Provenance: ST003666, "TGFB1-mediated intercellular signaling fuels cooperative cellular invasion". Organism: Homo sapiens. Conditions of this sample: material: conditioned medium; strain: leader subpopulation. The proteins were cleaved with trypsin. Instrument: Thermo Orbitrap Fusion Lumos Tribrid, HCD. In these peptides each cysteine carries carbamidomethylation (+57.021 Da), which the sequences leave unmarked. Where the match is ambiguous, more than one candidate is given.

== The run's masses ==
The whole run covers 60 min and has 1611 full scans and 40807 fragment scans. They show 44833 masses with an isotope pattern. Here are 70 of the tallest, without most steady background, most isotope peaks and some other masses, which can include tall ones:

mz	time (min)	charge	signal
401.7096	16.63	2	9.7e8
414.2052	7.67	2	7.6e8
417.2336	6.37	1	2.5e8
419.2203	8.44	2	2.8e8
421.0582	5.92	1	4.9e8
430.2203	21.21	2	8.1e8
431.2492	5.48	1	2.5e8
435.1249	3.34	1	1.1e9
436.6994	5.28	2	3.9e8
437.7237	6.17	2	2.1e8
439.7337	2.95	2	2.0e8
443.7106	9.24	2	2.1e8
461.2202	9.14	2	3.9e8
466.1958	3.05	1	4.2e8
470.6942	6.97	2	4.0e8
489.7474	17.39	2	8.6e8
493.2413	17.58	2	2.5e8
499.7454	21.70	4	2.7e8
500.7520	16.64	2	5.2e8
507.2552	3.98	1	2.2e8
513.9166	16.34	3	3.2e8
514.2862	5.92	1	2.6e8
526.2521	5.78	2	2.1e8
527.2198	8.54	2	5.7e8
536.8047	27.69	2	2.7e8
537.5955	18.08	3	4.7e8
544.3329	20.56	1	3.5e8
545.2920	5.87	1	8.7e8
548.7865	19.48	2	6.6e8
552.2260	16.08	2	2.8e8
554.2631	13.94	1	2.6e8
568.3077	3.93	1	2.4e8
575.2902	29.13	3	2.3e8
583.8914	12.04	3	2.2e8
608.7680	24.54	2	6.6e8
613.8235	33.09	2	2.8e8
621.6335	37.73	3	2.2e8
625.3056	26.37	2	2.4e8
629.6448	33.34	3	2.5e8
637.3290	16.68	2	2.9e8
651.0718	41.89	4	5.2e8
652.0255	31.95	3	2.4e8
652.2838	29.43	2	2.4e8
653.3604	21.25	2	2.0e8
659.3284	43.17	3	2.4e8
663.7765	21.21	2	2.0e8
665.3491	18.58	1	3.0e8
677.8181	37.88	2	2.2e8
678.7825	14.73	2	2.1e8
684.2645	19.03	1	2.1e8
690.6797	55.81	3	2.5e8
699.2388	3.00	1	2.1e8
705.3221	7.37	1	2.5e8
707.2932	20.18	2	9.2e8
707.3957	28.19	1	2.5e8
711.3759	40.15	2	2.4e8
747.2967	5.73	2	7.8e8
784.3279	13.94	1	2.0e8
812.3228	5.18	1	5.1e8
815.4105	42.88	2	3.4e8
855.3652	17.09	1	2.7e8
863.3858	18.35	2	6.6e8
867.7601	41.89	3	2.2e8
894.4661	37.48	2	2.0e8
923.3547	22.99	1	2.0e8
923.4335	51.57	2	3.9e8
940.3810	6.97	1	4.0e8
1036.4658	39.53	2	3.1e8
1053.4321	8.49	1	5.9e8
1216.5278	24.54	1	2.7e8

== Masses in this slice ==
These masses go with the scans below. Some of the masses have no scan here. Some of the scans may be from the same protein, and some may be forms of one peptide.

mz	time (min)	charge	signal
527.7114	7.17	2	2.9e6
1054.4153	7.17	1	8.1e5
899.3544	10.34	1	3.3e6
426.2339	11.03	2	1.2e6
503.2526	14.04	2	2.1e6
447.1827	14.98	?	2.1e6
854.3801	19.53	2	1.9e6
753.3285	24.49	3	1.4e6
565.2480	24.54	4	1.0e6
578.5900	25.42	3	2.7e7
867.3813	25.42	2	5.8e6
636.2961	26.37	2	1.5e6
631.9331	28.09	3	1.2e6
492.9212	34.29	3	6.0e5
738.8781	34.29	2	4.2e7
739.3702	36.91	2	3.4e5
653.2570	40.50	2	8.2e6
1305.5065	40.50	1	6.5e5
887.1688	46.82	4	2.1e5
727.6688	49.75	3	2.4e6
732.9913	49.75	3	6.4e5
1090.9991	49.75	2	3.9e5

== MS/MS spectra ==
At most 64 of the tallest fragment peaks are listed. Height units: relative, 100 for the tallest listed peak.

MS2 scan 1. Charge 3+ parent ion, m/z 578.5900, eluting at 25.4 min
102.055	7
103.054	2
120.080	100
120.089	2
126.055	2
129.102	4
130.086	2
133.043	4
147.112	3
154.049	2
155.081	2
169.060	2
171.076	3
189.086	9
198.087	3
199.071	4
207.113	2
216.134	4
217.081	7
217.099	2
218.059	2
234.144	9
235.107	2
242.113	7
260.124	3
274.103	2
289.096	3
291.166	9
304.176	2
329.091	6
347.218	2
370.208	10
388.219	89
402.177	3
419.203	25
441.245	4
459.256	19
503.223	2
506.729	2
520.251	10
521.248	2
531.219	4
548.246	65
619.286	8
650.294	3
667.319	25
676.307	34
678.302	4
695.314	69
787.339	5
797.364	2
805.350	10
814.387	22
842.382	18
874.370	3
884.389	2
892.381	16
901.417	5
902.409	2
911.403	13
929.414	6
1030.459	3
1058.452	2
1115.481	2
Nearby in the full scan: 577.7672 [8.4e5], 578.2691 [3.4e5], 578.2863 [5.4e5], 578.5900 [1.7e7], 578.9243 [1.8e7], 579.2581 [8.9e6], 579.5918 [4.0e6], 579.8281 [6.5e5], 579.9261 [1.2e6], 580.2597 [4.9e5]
Assignment: RFDEFFSEGCAPGSK
Confidence in the match: almost certain
Next best: none
Source protein: Serotransferrin (TF, P02787)
Peak labels: y1 at 147.112, y2 at 234.144, y3 at 291.166, y4 at 388.219, y5 at 459.256, y6 at 619.286, y7 at 676.307, y8 at 805.350, y9 at 892.381, b2 at 304.176, b3 at 419.203, b4 at 548.246, b5 at 695.314, b6 at 842.382, b7 at 929.414, b8 at 1058.452, b9 at 1115.481, y1-H2O at 129.102, y1-NH3 at 130.086, y2-H2O at 216.134, y4-H2O at 370.208, y5-H2O at 441.245, y8-H2O at 787.339, y9-H2O at 874.370, b3-NH3 at 402.177, b4-NH3 at 531.219, b7-H2O at 911.403, a4 at 520.251, a5 at 667.319, a6 at 814.387, a7 at 901.417, a8 at 1030.459, internal PG at 155.081, internal SE-CO at 189.086, internal SE-H2O at 199.071, internal FS-CO at 207.113, internal SE at 217.081, internal FS-H2O at 217.099, internal GC at 218.059, internal FS at 235.107, internal PGS at 242.113, internal SEG at 274.103, internal GCA at 289.096, immonium E at 102.055, immonium F at 120.080, immonium C(cam) at 133.043

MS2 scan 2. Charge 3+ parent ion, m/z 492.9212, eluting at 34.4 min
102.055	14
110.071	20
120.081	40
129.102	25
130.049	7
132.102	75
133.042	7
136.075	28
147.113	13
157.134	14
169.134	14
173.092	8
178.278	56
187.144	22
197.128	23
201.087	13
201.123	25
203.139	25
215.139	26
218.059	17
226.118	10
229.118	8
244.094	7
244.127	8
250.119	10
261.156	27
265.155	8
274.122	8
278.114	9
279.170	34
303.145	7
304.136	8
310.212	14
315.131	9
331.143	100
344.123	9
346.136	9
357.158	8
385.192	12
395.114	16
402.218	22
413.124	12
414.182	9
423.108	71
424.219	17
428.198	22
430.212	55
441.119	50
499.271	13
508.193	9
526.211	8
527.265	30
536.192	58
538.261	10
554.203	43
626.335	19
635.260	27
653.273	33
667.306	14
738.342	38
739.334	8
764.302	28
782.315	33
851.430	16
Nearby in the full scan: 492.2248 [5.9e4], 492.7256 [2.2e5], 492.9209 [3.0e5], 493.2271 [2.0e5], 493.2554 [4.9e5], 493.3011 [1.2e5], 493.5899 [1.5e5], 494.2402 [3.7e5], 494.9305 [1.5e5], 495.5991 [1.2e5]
Assignment: CGLVPVLAENYNK
Confidence in the match: almost certain
Next best: none
Source protein: Serotransferrin (TF, P02787)
Peak labels: y1 at 147.113, y2 at 261.156, y3 at 424.219, y4 at 538.261, y5 at 667.306, y6 at 738.342, y7 at 851.430, b2 at 218.059, b3 at 331.143, b4 at 430.212, b5 at 527.265, b6 at 626.335, y1-H2O at 129.102, y2-NH3 at 244.127, a1 at 133.042, a3 at 303.145, a4 at 402.218, a5 at 499.271, internal LVP at 310.212, internal AEN at 315.131, immonium E at 102.055, immonium Y at 136.075

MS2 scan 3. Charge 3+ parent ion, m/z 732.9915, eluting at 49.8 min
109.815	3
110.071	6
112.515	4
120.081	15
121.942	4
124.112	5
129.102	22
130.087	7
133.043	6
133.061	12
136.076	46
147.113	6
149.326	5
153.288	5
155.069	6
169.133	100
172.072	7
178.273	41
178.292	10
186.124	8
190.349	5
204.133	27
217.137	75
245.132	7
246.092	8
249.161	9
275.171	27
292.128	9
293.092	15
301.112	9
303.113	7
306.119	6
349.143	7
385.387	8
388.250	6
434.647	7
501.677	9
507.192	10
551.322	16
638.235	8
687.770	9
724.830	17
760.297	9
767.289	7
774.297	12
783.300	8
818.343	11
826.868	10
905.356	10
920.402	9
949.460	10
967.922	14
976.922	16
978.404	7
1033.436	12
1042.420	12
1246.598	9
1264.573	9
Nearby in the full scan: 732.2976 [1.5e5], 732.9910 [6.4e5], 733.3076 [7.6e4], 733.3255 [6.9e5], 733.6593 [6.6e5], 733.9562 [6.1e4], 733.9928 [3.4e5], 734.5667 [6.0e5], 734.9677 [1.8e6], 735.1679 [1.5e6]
Assignment: IMNGEADAMSLDGGFVYIAGK + a calcium ion in place of two protons (+37.947 Da) (site open)
Confidence in the match: about even
Next best: none
Source protein: Serotransferrin (TF, P02787), if the peptide is right
Peak labels: y1 at 147.113, y2 at 204.133, y3 at 275.171, y4 at 388.250, y5 at 551.322, y12 at 1264.573, y16^2+ at 826.868, y19^2+ at 976.922, b2 at 245.132, y1-H2O at 129.102, y1-NH3 at 130.087, y2-H2O at 186.124, y12-H2O at 1246.598, y14-H2O^2+ at 724.830, y16-NH3^2+ at 818.343, y19-H2O^2+ at 967.922, y20-H2O^2+ at 1033.436, a2 at 217.137, internal NG at 172.072, internal MN at 246.092, internal NGE at 301.112, internal MNG at 303.113, immonium F at 120.081, immonium Y at 136.076

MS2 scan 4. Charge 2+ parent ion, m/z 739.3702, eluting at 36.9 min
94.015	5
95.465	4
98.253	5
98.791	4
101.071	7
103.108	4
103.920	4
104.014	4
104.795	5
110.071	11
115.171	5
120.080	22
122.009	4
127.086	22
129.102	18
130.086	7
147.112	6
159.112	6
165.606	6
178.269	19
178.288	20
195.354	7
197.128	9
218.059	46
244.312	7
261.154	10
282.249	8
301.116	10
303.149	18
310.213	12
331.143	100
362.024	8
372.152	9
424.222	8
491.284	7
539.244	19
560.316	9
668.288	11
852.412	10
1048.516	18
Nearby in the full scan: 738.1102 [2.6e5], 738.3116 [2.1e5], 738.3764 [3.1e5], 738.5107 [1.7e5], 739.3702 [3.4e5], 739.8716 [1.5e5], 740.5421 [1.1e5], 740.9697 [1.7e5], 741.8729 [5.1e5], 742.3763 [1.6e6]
Relative to scan 2, the neutral mass is about 0.98 Da heavier. Recurring here: scan 2's b2, b3, y1, y2 and y3. Shifted by that mass: scan 2's y4 to 539.244, y5 to 668.288, y7 to 852.412.
Assignment: CGLVPVLAEN(+0.98)YNK
Confidence in the match: almost certain
Next best: none
Source protein: Serotransferrin (TF, P02787)
Peak labels: y1 at 147.112, y2 at 261.154, y3 at 424.222, y4 at 539.244, y5 at 668.288, y7 at 852.412, y9 at 1048.516, b2 at 218.059, b3 at 331.143, y1-H2O at 129.102, y1-NH3 at 130.086, a3 at 303.149, internal VP at 197.128, internal LVP at 310.213

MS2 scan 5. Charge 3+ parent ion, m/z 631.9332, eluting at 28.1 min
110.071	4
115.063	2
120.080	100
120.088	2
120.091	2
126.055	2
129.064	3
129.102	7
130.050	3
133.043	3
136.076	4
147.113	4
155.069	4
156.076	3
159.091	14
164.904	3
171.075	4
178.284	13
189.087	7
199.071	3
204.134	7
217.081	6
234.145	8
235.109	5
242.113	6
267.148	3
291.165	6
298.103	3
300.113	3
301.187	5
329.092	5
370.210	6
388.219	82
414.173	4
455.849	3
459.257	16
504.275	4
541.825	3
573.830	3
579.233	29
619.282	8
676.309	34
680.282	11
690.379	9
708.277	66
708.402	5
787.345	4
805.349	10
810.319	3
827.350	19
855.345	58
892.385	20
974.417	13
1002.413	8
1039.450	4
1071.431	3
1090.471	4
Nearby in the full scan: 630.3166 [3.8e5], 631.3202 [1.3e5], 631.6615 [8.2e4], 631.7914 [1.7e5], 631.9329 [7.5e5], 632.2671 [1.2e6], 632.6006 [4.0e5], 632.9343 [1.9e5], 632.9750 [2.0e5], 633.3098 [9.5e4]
Against scan 1, the neutral mass is about 160.03 Da heavier. Recurring here: that scan's y2, y3, y4, y5, y6, y7, y8 and y9. Moved by the same mass: scan 1's b3 to 579.233 (b4 here), b4 to 708.277 (b5 here), b5 to 855.345 (b6 here), b6 to 1002.413 (b7 here).
Assignment: CRFDEFFSEGCAPGSK
Confidence in the match: almost certain
Next best: none
Source protein: Serotransferrin (TF, P02787)
Peak labels: y1 at 147.113, y2 at 234.145, y3 at 291.165, y4 at 388.219, y5 at 459.257, y6 at 619.282, y7 at 676.309, y8 at 805.349, y9 at 892.385, y10 at 1039.450, b4 at 579.233, b5 at 708.277, b6 at 855.345, b7 at 1002.413, y1-H2O at 129.102, y4-H2O at 370.210, y8-H2O at 787.345, b2-NH3 at 300.113, b8-H2O at 1071.431, a1 at 133.043, a5 at 680.282, a6 at 827.350, a7 at 974.417, internal SE-CO at 189.087, internal SE-H2O at 199.071, internal SE at 217.081, internal FS at 235.109, internal PGS at 242.113, immonium F at 120.080

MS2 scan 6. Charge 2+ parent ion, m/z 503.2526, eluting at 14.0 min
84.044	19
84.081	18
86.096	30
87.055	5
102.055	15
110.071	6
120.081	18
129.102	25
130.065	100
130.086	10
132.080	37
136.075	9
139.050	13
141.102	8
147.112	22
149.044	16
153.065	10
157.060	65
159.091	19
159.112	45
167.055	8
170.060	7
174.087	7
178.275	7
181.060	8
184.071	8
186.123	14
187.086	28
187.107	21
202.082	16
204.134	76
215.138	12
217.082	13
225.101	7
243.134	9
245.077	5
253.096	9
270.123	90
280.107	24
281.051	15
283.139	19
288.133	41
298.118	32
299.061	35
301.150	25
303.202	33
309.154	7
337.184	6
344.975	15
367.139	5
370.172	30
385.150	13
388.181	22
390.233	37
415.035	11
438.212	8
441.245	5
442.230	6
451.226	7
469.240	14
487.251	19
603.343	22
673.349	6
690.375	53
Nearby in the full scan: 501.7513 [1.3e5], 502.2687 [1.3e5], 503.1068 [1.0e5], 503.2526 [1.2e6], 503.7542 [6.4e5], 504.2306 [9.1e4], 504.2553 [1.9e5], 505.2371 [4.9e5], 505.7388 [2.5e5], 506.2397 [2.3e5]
Assignment: EWSVNSVGK
Confidence in the match: almost certain
Next best: none
Source protein: Serotransferrin (TF, P02787)
Peak labels: y1 at 147.112, y2 at 204.134, y3 at 303.202, y4 at 390.233, y6 at 603.343, y7 at 690.375, y1-H2O at 129.102, y1-NH3 at 130.086, y2-H2O at 186.123, y2-NH3 at 187.107, y5-NH3 at 487.251, y7-NH3 at 673.349, b2-H2O at 298.118, b3-H2O at 385.150, a1 at 102.055, a2 at 288.133, internal SVN-H2O at 283.139, internal SVN at 301.150, internal SVNS at 388.181, immonium E-H2O at 84.044, immonium K-NH3 at 84.081, immonium N at 87.055, immonium W at 159.091

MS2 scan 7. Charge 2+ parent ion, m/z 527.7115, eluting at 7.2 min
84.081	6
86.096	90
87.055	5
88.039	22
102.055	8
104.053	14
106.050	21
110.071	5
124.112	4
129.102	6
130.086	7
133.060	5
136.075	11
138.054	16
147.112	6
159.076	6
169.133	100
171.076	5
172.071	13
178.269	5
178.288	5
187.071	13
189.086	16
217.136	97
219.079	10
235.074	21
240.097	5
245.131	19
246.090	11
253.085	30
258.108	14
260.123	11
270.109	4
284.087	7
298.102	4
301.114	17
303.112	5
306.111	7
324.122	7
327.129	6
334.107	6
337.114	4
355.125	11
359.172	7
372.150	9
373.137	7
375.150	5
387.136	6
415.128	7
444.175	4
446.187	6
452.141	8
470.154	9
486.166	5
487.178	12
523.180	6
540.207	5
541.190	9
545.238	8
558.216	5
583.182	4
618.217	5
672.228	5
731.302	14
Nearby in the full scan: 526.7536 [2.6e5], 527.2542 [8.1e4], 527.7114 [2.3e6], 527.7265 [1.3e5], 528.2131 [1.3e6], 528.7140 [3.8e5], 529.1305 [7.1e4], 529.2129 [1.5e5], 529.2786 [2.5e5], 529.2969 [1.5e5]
Assignment: IMNGEADAM(+15.99)S
Confidence in the match: almost certain
Next best: none
Source protein: Serotransferrin (TF, P02787)
Peak labels: y1 at 106.050, y2 at 253.085, y3 at 324.122, b2 at 245.131, b3 at 359.172, b5 at 545.238, b7 at 731.302, y1-H2O at 88.039, y2-CH4SO at 189.086, y2-H2O at 235.074, y3-CH4SO at 260.123, y3-H2O at 306.111, y4-CH4SO at 375.150, y5-CH4SO at 446.187, a2 at 217.136, internal GE-CO at 159.076, internal NG at 172.071, internal GE at 187.071, internal AM(+15.99) at 219.079, internal GEA-H2O at 240.097, internal MN at 246.090, internal GEA at 258.108, internal NGE at 301.114, internal MNG at 303.112, internal DAM(+15.99) at 334.107, internal NGEA at 372.150, internal GEAD at 373.137, immonium L/I at 86.096, immonium N at 87.055, immonium E at 102.055, immonium M at 104.053

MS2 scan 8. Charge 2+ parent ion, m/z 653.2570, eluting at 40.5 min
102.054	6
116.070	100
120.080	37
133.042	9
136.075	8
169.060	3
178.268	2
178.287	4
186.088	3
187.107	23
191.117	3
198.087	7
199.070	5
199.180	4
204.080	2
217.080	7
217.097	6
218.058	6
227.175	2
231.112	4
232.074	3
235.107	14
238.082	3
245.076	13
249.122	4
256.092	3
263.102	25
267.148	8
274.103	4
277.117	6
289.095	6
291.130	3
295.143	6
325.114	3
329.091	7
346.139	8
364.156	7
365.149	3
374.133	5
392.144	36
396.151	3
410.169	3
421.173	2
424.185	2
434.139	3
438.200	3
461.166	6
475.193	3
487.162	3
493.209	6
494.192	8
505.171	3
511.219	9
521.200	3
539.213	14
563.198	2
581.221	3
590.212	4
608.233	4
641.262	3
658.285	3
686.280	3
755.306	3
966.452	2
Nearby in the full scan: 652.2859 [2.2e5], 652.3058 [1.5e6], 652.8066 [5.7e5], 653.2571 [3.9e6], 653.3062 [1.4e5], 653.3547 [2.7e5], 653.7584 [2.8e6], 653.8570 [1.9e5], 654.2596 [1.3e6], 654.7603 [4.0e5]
Assignment: FDEFFSEGCAP
Confidence in the match: almost certain
Next best: none
Source protein: Serotransferrin (TF, P02787)
Peak labels: y1 at 116.070, y2 at 187.107, b2 at 263.102, b3 at 392.144, b4 at 539.213, b5 at 686.280, b3-H2O at 374.133, b4-H2O at 521.200, b6-H2O at 755.306, a2 at 235.107, a4 at 511.219, a5 at 658.285, internal SE-H2O at 199.070, internal CA-CO at 204.080, internal SE at 217.080, internal GC at 218.058, internal CA at 232.074, internal DE at 245.076, internal EF-CO at 249.122, internal SEG-H2O at 256.092, internal FF-CO at 267.148, internal SEG at 274.103, internal EF at 277.117, internal GCA at 289.095, internal FF at 295.143, internal FSEG at 421.173, internal EFF at 424.185, immonium E at 102.054, immonium F at 120.080, immonium C(cam) at 133.042

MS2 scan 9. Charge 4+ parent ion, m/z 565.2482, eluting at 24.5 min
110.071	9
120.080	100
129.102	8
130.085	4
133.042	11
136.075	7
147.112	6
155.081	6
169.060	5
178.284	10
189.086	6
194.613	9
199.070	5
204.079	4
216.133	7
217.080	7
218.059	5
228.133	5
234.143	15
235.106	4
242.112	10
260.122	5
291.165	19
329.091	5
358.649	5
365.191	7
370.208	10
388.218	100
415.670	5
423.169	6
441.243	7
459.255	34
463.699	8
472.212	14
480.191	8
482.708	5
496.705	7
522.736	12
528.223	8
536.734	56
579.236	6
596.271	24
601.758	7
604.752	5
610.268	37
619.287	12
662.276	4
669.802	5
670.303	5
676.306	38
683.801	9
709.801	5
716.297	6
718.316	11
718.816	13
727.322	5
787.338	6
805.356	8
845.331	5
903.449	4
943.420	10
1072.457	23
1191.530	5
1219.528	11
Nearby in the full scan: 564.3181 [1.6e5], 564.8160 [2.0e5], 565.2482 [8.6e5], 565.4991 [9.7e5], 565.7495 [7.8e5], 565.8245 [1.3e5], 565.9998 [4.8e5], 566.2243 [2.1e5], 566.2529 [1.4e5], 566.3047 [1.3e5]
Relative to scan 5, the neutral mass is about 364.19 Da heavier. Recurring here: scan 5's y1, y2, y3, y4, y5, y6, y7 and y8. Moved by the same mass: scan 5's b4 to 943.420 (b7 here), b5 to 1072.457 (b8 here), b6 to 1219.528 (b9 here).
Assignment: INHCRFDEFFSEGCAPGSK
Confidence in the match: almost certain
Next best: none
Source protein: Serotransferrin (TF, P02787)
Peak labels: y1 at 147.112, y2 at 234.143, y3 at 291.165, y4 at 388.218, y4^2+ at 194.613, y5 at 459.255, y6 at 619.287, y7 at 676.306, y8 at 805.356, b2 at 228.133, b3 at 365.191, b7 at 943.420, b7^2+ at 472.212, b8 at 1072.457, b8^2+ at 536.734, b9 at 1219.528, b9^2+ at 610.268, b10^2+ at 683.801, b11^2+ at 727.322, b12^3+ at 528.223, y1-H2O at 129.102, y1-NH3 at 130.085, y2-H2O at 216.133, y4-H2O at 370.208, y5-H2O at 441.243, y8-H2O at 787.338, b7-NH3^2+ at 463.699, b9-NH3^2+ at 601.758, b11-H2O^2+ at 718.316, a9 at 1191.530, internal PG at 155.081, internal SE-CO at 189.086, internal SE-H2O at 199.070, internal SE at 217.080, internal GC at 218.059, internal FS at 235.106, internal PGS at 242.112, internal CRFD at 579.236, immonium H at 110.071, immonium F at 120.080, immonium C(cam) at 133.042, b11-H2O^2+ M+1 at 718.816

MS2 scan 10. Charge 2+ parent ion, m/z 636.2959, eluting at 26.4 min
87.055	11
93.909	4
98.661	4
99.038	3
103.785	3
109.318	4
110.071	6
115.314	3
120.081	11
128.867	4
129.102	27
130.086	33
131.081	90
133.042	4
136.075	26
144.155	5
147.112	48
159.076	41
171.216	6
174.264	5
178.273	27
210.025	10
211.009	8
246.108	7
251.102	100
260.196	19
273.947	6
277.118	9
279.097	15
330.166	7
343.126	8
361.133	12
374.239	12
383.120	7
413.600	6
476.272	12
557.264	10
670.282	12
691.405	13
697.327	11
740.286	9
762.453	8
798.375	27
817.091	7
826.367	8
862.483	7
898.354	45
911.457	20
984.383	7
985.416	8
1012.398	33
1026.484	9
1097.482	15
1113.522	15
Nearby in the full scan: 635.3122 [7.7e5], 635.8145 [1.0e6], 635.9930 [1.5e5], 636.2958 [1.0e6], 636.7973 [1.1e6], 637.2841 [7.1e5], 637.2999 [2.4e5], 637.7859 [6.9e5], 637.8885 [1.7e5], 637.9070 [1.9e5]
Assignment: SASDLTWDNLK plus a sodium ion in place of a proton (+21.982 Da), site not determined
Confidence in the match: highly likely
Next best: none
Source protein: Serotransferrin (TF, P02787)
Peak labels: y1 at 147.112, y2 at 260.196, y3 at 374.239, y5 at 697.327, y6 at 798.375, y7 at 911.457, y8 at 1026.484, y9 at 1113.522, y9^2+ at 557.264, b2 at 159.076, b3 at 246.108, b4 at 361.133, b8 at 898.354, b9 at 1012.398, y1-H2O at 129.102, y1-NH3 at 130.086, b4-H2O at 343.126, a2 at 131.081, internal DLT at 330.166, immonium N at 87.055

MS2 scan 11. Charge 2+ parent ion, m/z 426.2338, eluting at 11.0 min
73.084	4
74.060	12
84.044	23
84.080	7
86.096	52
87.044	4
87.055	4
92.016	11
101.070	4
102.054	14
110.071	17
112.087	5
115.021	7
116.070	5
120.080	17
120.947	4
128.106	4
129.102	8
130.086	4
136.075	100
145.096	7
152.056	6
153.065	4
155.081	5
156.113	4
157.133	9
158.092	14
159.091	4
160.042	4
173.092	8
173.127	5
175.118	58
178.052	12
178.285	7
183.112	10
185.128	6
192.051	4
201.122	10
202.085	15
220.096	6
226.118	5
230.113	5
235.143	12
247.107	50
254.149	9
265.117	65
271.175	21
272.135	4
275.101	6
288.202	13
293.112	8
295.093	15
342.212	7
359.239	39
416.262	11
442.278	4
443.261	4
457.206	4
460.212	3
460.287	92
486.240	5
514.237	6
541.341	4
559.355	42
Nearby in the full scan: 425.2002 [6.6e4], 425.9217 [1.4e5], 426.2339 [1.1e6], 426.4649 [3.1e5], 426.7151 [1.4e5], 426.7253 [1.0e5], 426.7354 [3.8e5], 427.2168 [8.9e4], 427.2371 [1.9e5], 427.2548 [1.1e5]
Assignment: EYVTAIR
Confidence in the match: almost certain
Next best: none
Source protein: Serotransferrin (TF, P02787)
Peak labels: y1 at 175.118, y2 at 288.202, y3 at 359.239, y4 at 460.287, y5 at 559.355, b2 at 293.112, y1-NH3 at 158.092, y2-NH3 at 271.175, y3-NH3 at 342.212, y4-H2O at 442.278, y4-NH3 at 443.261, y5-H2O at 541.341, b2-H2O at 275.101, a1 at 102.054, a2 at 265.117, internal TA-CO at 145.096, internal TA-H2O at 155.081, internal AI-CO at 157.133, internal TA at 173.092, internal VT-CO at 173.127, internal VT-H2O at 183.112, internal AI at 185.128, internal VT at 201.122, immonium T at 74.060, immonium E-H2O at 84.044, immonium L/I at 86.096, immonium R-NH3 at 112.087, immonium Y at 136.075

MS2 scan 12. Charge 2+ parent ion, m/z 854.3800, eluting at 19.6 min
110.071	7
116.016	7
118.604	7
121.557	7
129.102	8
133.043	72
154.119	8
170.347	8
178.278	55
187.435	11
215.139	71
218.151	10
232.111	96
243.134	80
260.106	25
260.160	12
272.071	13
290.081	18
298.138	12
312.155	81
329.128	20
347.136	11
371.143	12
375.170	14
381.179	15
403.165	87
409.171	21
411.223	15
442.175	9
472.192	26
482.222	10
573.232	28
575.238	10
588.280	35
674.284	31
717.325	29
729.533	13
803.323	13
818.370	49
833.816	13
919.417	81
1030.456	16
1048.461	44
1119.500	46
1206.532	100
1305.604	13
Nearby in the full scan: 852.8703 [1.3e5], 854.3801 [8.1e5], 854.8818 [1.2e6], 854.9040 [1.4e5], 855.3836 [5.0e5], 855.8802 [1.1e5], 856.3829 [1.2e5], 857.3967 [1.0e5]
Assignment: IECVSAETTED(-18.01)CIAK
Confidence in the match: highly likely
Next best: none
Source protein: Serotransferrin (TF, P02787)
Peak labels: y2 at 218.151, y5 at 588.280, y6 at 717.325, y7 at 818.370, y8 at 919.417, y9 at 1048.461, y10 at 1119.500, y11 at 1206.532, y12 at 1305.604, b2 at 243.134, b3 at 403.165, y1-H2O at 129.102, y9-H2O at 1030.456, a2 at 215.139, a3 at 375.170, internal CV-CO at 232.111, internal CV at 260.106, internal EC-H2O at 272.071, internal EC at 290.081, internal CVS-H2O at 329.128, internal CVS at 347.136, internal D(-18.01)CIA at 442.175, immonium C(cam) at 133.043

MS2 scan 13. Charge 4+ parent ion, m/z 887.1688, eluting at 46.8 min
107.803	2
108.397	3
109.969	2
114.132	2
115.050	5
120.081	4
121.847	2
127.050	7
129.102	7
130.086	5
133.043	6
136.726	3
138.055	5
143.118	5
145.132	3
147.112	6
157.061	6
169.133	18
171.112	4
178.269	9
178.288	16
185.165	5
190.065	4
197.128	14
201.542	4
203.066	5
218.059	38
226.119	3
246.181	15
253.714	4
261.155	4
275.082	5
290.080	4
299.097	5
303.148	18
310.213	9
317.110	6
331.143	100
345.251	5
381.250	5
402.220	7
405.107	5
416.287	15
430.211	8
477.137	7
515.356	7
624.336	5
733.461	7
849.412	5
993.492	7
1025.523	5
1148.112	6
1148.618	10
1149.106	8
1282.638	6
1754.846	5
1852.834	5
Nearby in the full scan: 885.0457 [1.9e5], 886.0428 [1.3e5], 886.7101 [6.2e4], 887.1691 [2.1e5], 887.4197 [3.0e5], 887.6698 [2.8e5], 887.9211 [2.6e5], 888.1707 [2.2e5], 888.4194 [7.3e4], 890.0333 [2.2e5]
Assignment: CGLVPVLAEN(+0.98)YNKSDNCEDTPEAGYFAIAVVK selected as M+1
Confidence in the match: less likely
Next best: CGLVPVLAENYNKSDN(+0.98)CEDTPEAGYFAIAVVK selected as M+1 - less likely; CGLVPVLAENYN(+0.98)KSDNCEDTPEAGYFAIAVVK selected as M+1 - less likely
Source protein: Serotransferrin (TF, P02787), if the peptide is right
Peak labels, taking the likeliest candidate: y1 at 147.112, y2 at 246.181, y3 at 345.251, y4 at 416.287, b2 at 218.059, b3 at 331.143, b4 at 430.211, y1-H2O at 129.102, y1-NH3 at 130.086, y12-NH3^2+ at 624.336, a1 at 133.043, a2 at 190.065, a3 at 303.148, internal GL-CO at 143.118, internal VP-CO at 169.133, internal GL at 171.112, internal VP at 197.128, internal SD at 203.066, internal NC at 275.082, internal CE at 290.080, internal SDN-H2O at 299.097, internal LVP at 310.213, internal SDN at 317.110, internal PVLA at 381.250, internal CED at 405.107, internal SDNC at 477.137, immonium F at 120.081

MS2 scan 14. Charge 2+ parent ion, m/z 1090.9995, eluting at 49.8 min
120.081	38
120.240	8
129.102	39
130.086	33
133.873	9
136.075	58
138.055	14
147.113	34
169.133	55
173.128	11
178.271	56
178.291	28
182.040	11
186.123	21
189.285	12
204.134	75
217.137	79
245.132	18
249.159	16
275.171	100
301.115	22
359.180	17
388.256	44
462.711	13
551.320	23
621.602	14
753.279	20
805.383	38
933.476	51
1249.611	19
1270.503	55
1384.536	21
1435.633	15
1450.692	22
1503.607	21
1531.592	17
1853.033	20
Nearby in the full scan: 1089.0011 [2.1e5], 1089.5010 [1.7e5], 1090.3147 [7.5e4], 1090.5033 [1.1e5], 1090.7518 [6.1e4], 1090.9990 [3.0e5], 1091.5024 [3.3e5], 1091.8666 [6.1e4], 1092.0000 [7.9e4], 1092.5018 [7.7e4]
Assignment: IMNGEADAMSLDGGFVYIAGK with a sodium ion in place of a proton (+21.982 Da) (unlocalised)
Confidence in the match: highly likely
Next best: none
Source protein: Serotransferrin (TF, P02787)
Peak labels: y1 at 147.113, y2 at 204.134, y3 at 275.171, y4 at 388.256, y5 at 551.320, b2 at 245.132, b3 at 359.180, b7 at 753.279, b12 at 1270.503, b14 at 1384.536, b15 at 1531.592, y1-H2O at 129.102, y1-NH3 at 130.086, y2-H2O at 186.123, a2 at 217.137, immonium F at 120.081, immonium Y at 136.075

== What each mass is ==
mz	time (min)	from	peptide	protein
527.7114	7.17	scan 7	IMNGEADAM(+15.99)S	TF
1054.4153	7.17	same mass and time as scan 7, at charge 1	IMNGEADAM(+15.99)S	TF
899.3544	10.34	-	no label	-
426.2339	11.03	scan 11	EYVTAIR	TF
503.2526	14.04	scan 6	EWSVNSVGK	TF
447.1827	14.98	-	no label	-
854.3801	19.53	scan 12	IECVSAETTED(-18.01)CIAK	TF
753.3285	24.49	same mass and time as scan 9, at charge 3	INHCRFDEFFSEGCAPGSK	TF
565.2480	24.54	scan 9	INHCRFDEFFSEGCAPGSK	TF
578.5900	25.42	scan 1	RFDEFFSEGCAPGSK	TF
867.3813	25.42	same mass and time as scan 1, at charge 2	RFDEFFSEGCAPGSK	TF
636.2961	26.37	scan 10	SASDLTWDNLK, carrying a sodium ion in place of a proton (+21.982 Da) at an undetermined site	TF
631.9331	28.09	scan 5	CRFDEFFSEGCAPGSK	TF
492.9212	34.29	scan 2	CGLVPVLAENYNK	TF
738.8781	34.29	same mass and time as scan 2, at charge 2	CGLVPVLAENYNK	TF
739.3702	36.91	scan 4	CGLVPVLAEN(+0.98)YNK	TF
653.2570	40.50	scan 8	FDEFFSEGCAP	TF
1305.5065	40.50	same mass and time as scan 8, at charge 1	FDEFFSEGCAP	TF
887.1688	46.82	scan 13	CGLVPVLAEN(+0.98)YNKSDNCEDTPEAGYFAIAVVK selected as M+1 (only a guess)	TF, if the peptide is right
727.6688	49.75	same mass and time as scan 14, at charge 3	IMNGEADAMSLDGGFVYIAGK plus a sodium ion in place of a proton (+21.982 Da), site not determined	TF
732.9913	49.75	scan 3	IMNGEADAMSLDGGFVYIAGK plus a calcium ion in place of two protons (+37.947 Da), site not determined (only a guess)	TF, if the peptide is right
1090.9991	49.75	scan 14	IMNGEADAMSLDGGFVYIAGK and a sodium ion in place of a proton (+21.982 Da), position not fixed by the fragments	TF

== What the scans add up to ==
- Scans 1, 2, 4, 5, 6, 7, 8, 9, 10, 11, 12 and 14: 11 peptides of Serotransferrin (TF, P02787). These scans cover residues 337-343, 376-433, 454-464 and 490-508 of its 698 residues. Scans 3 and 13 may belong here too.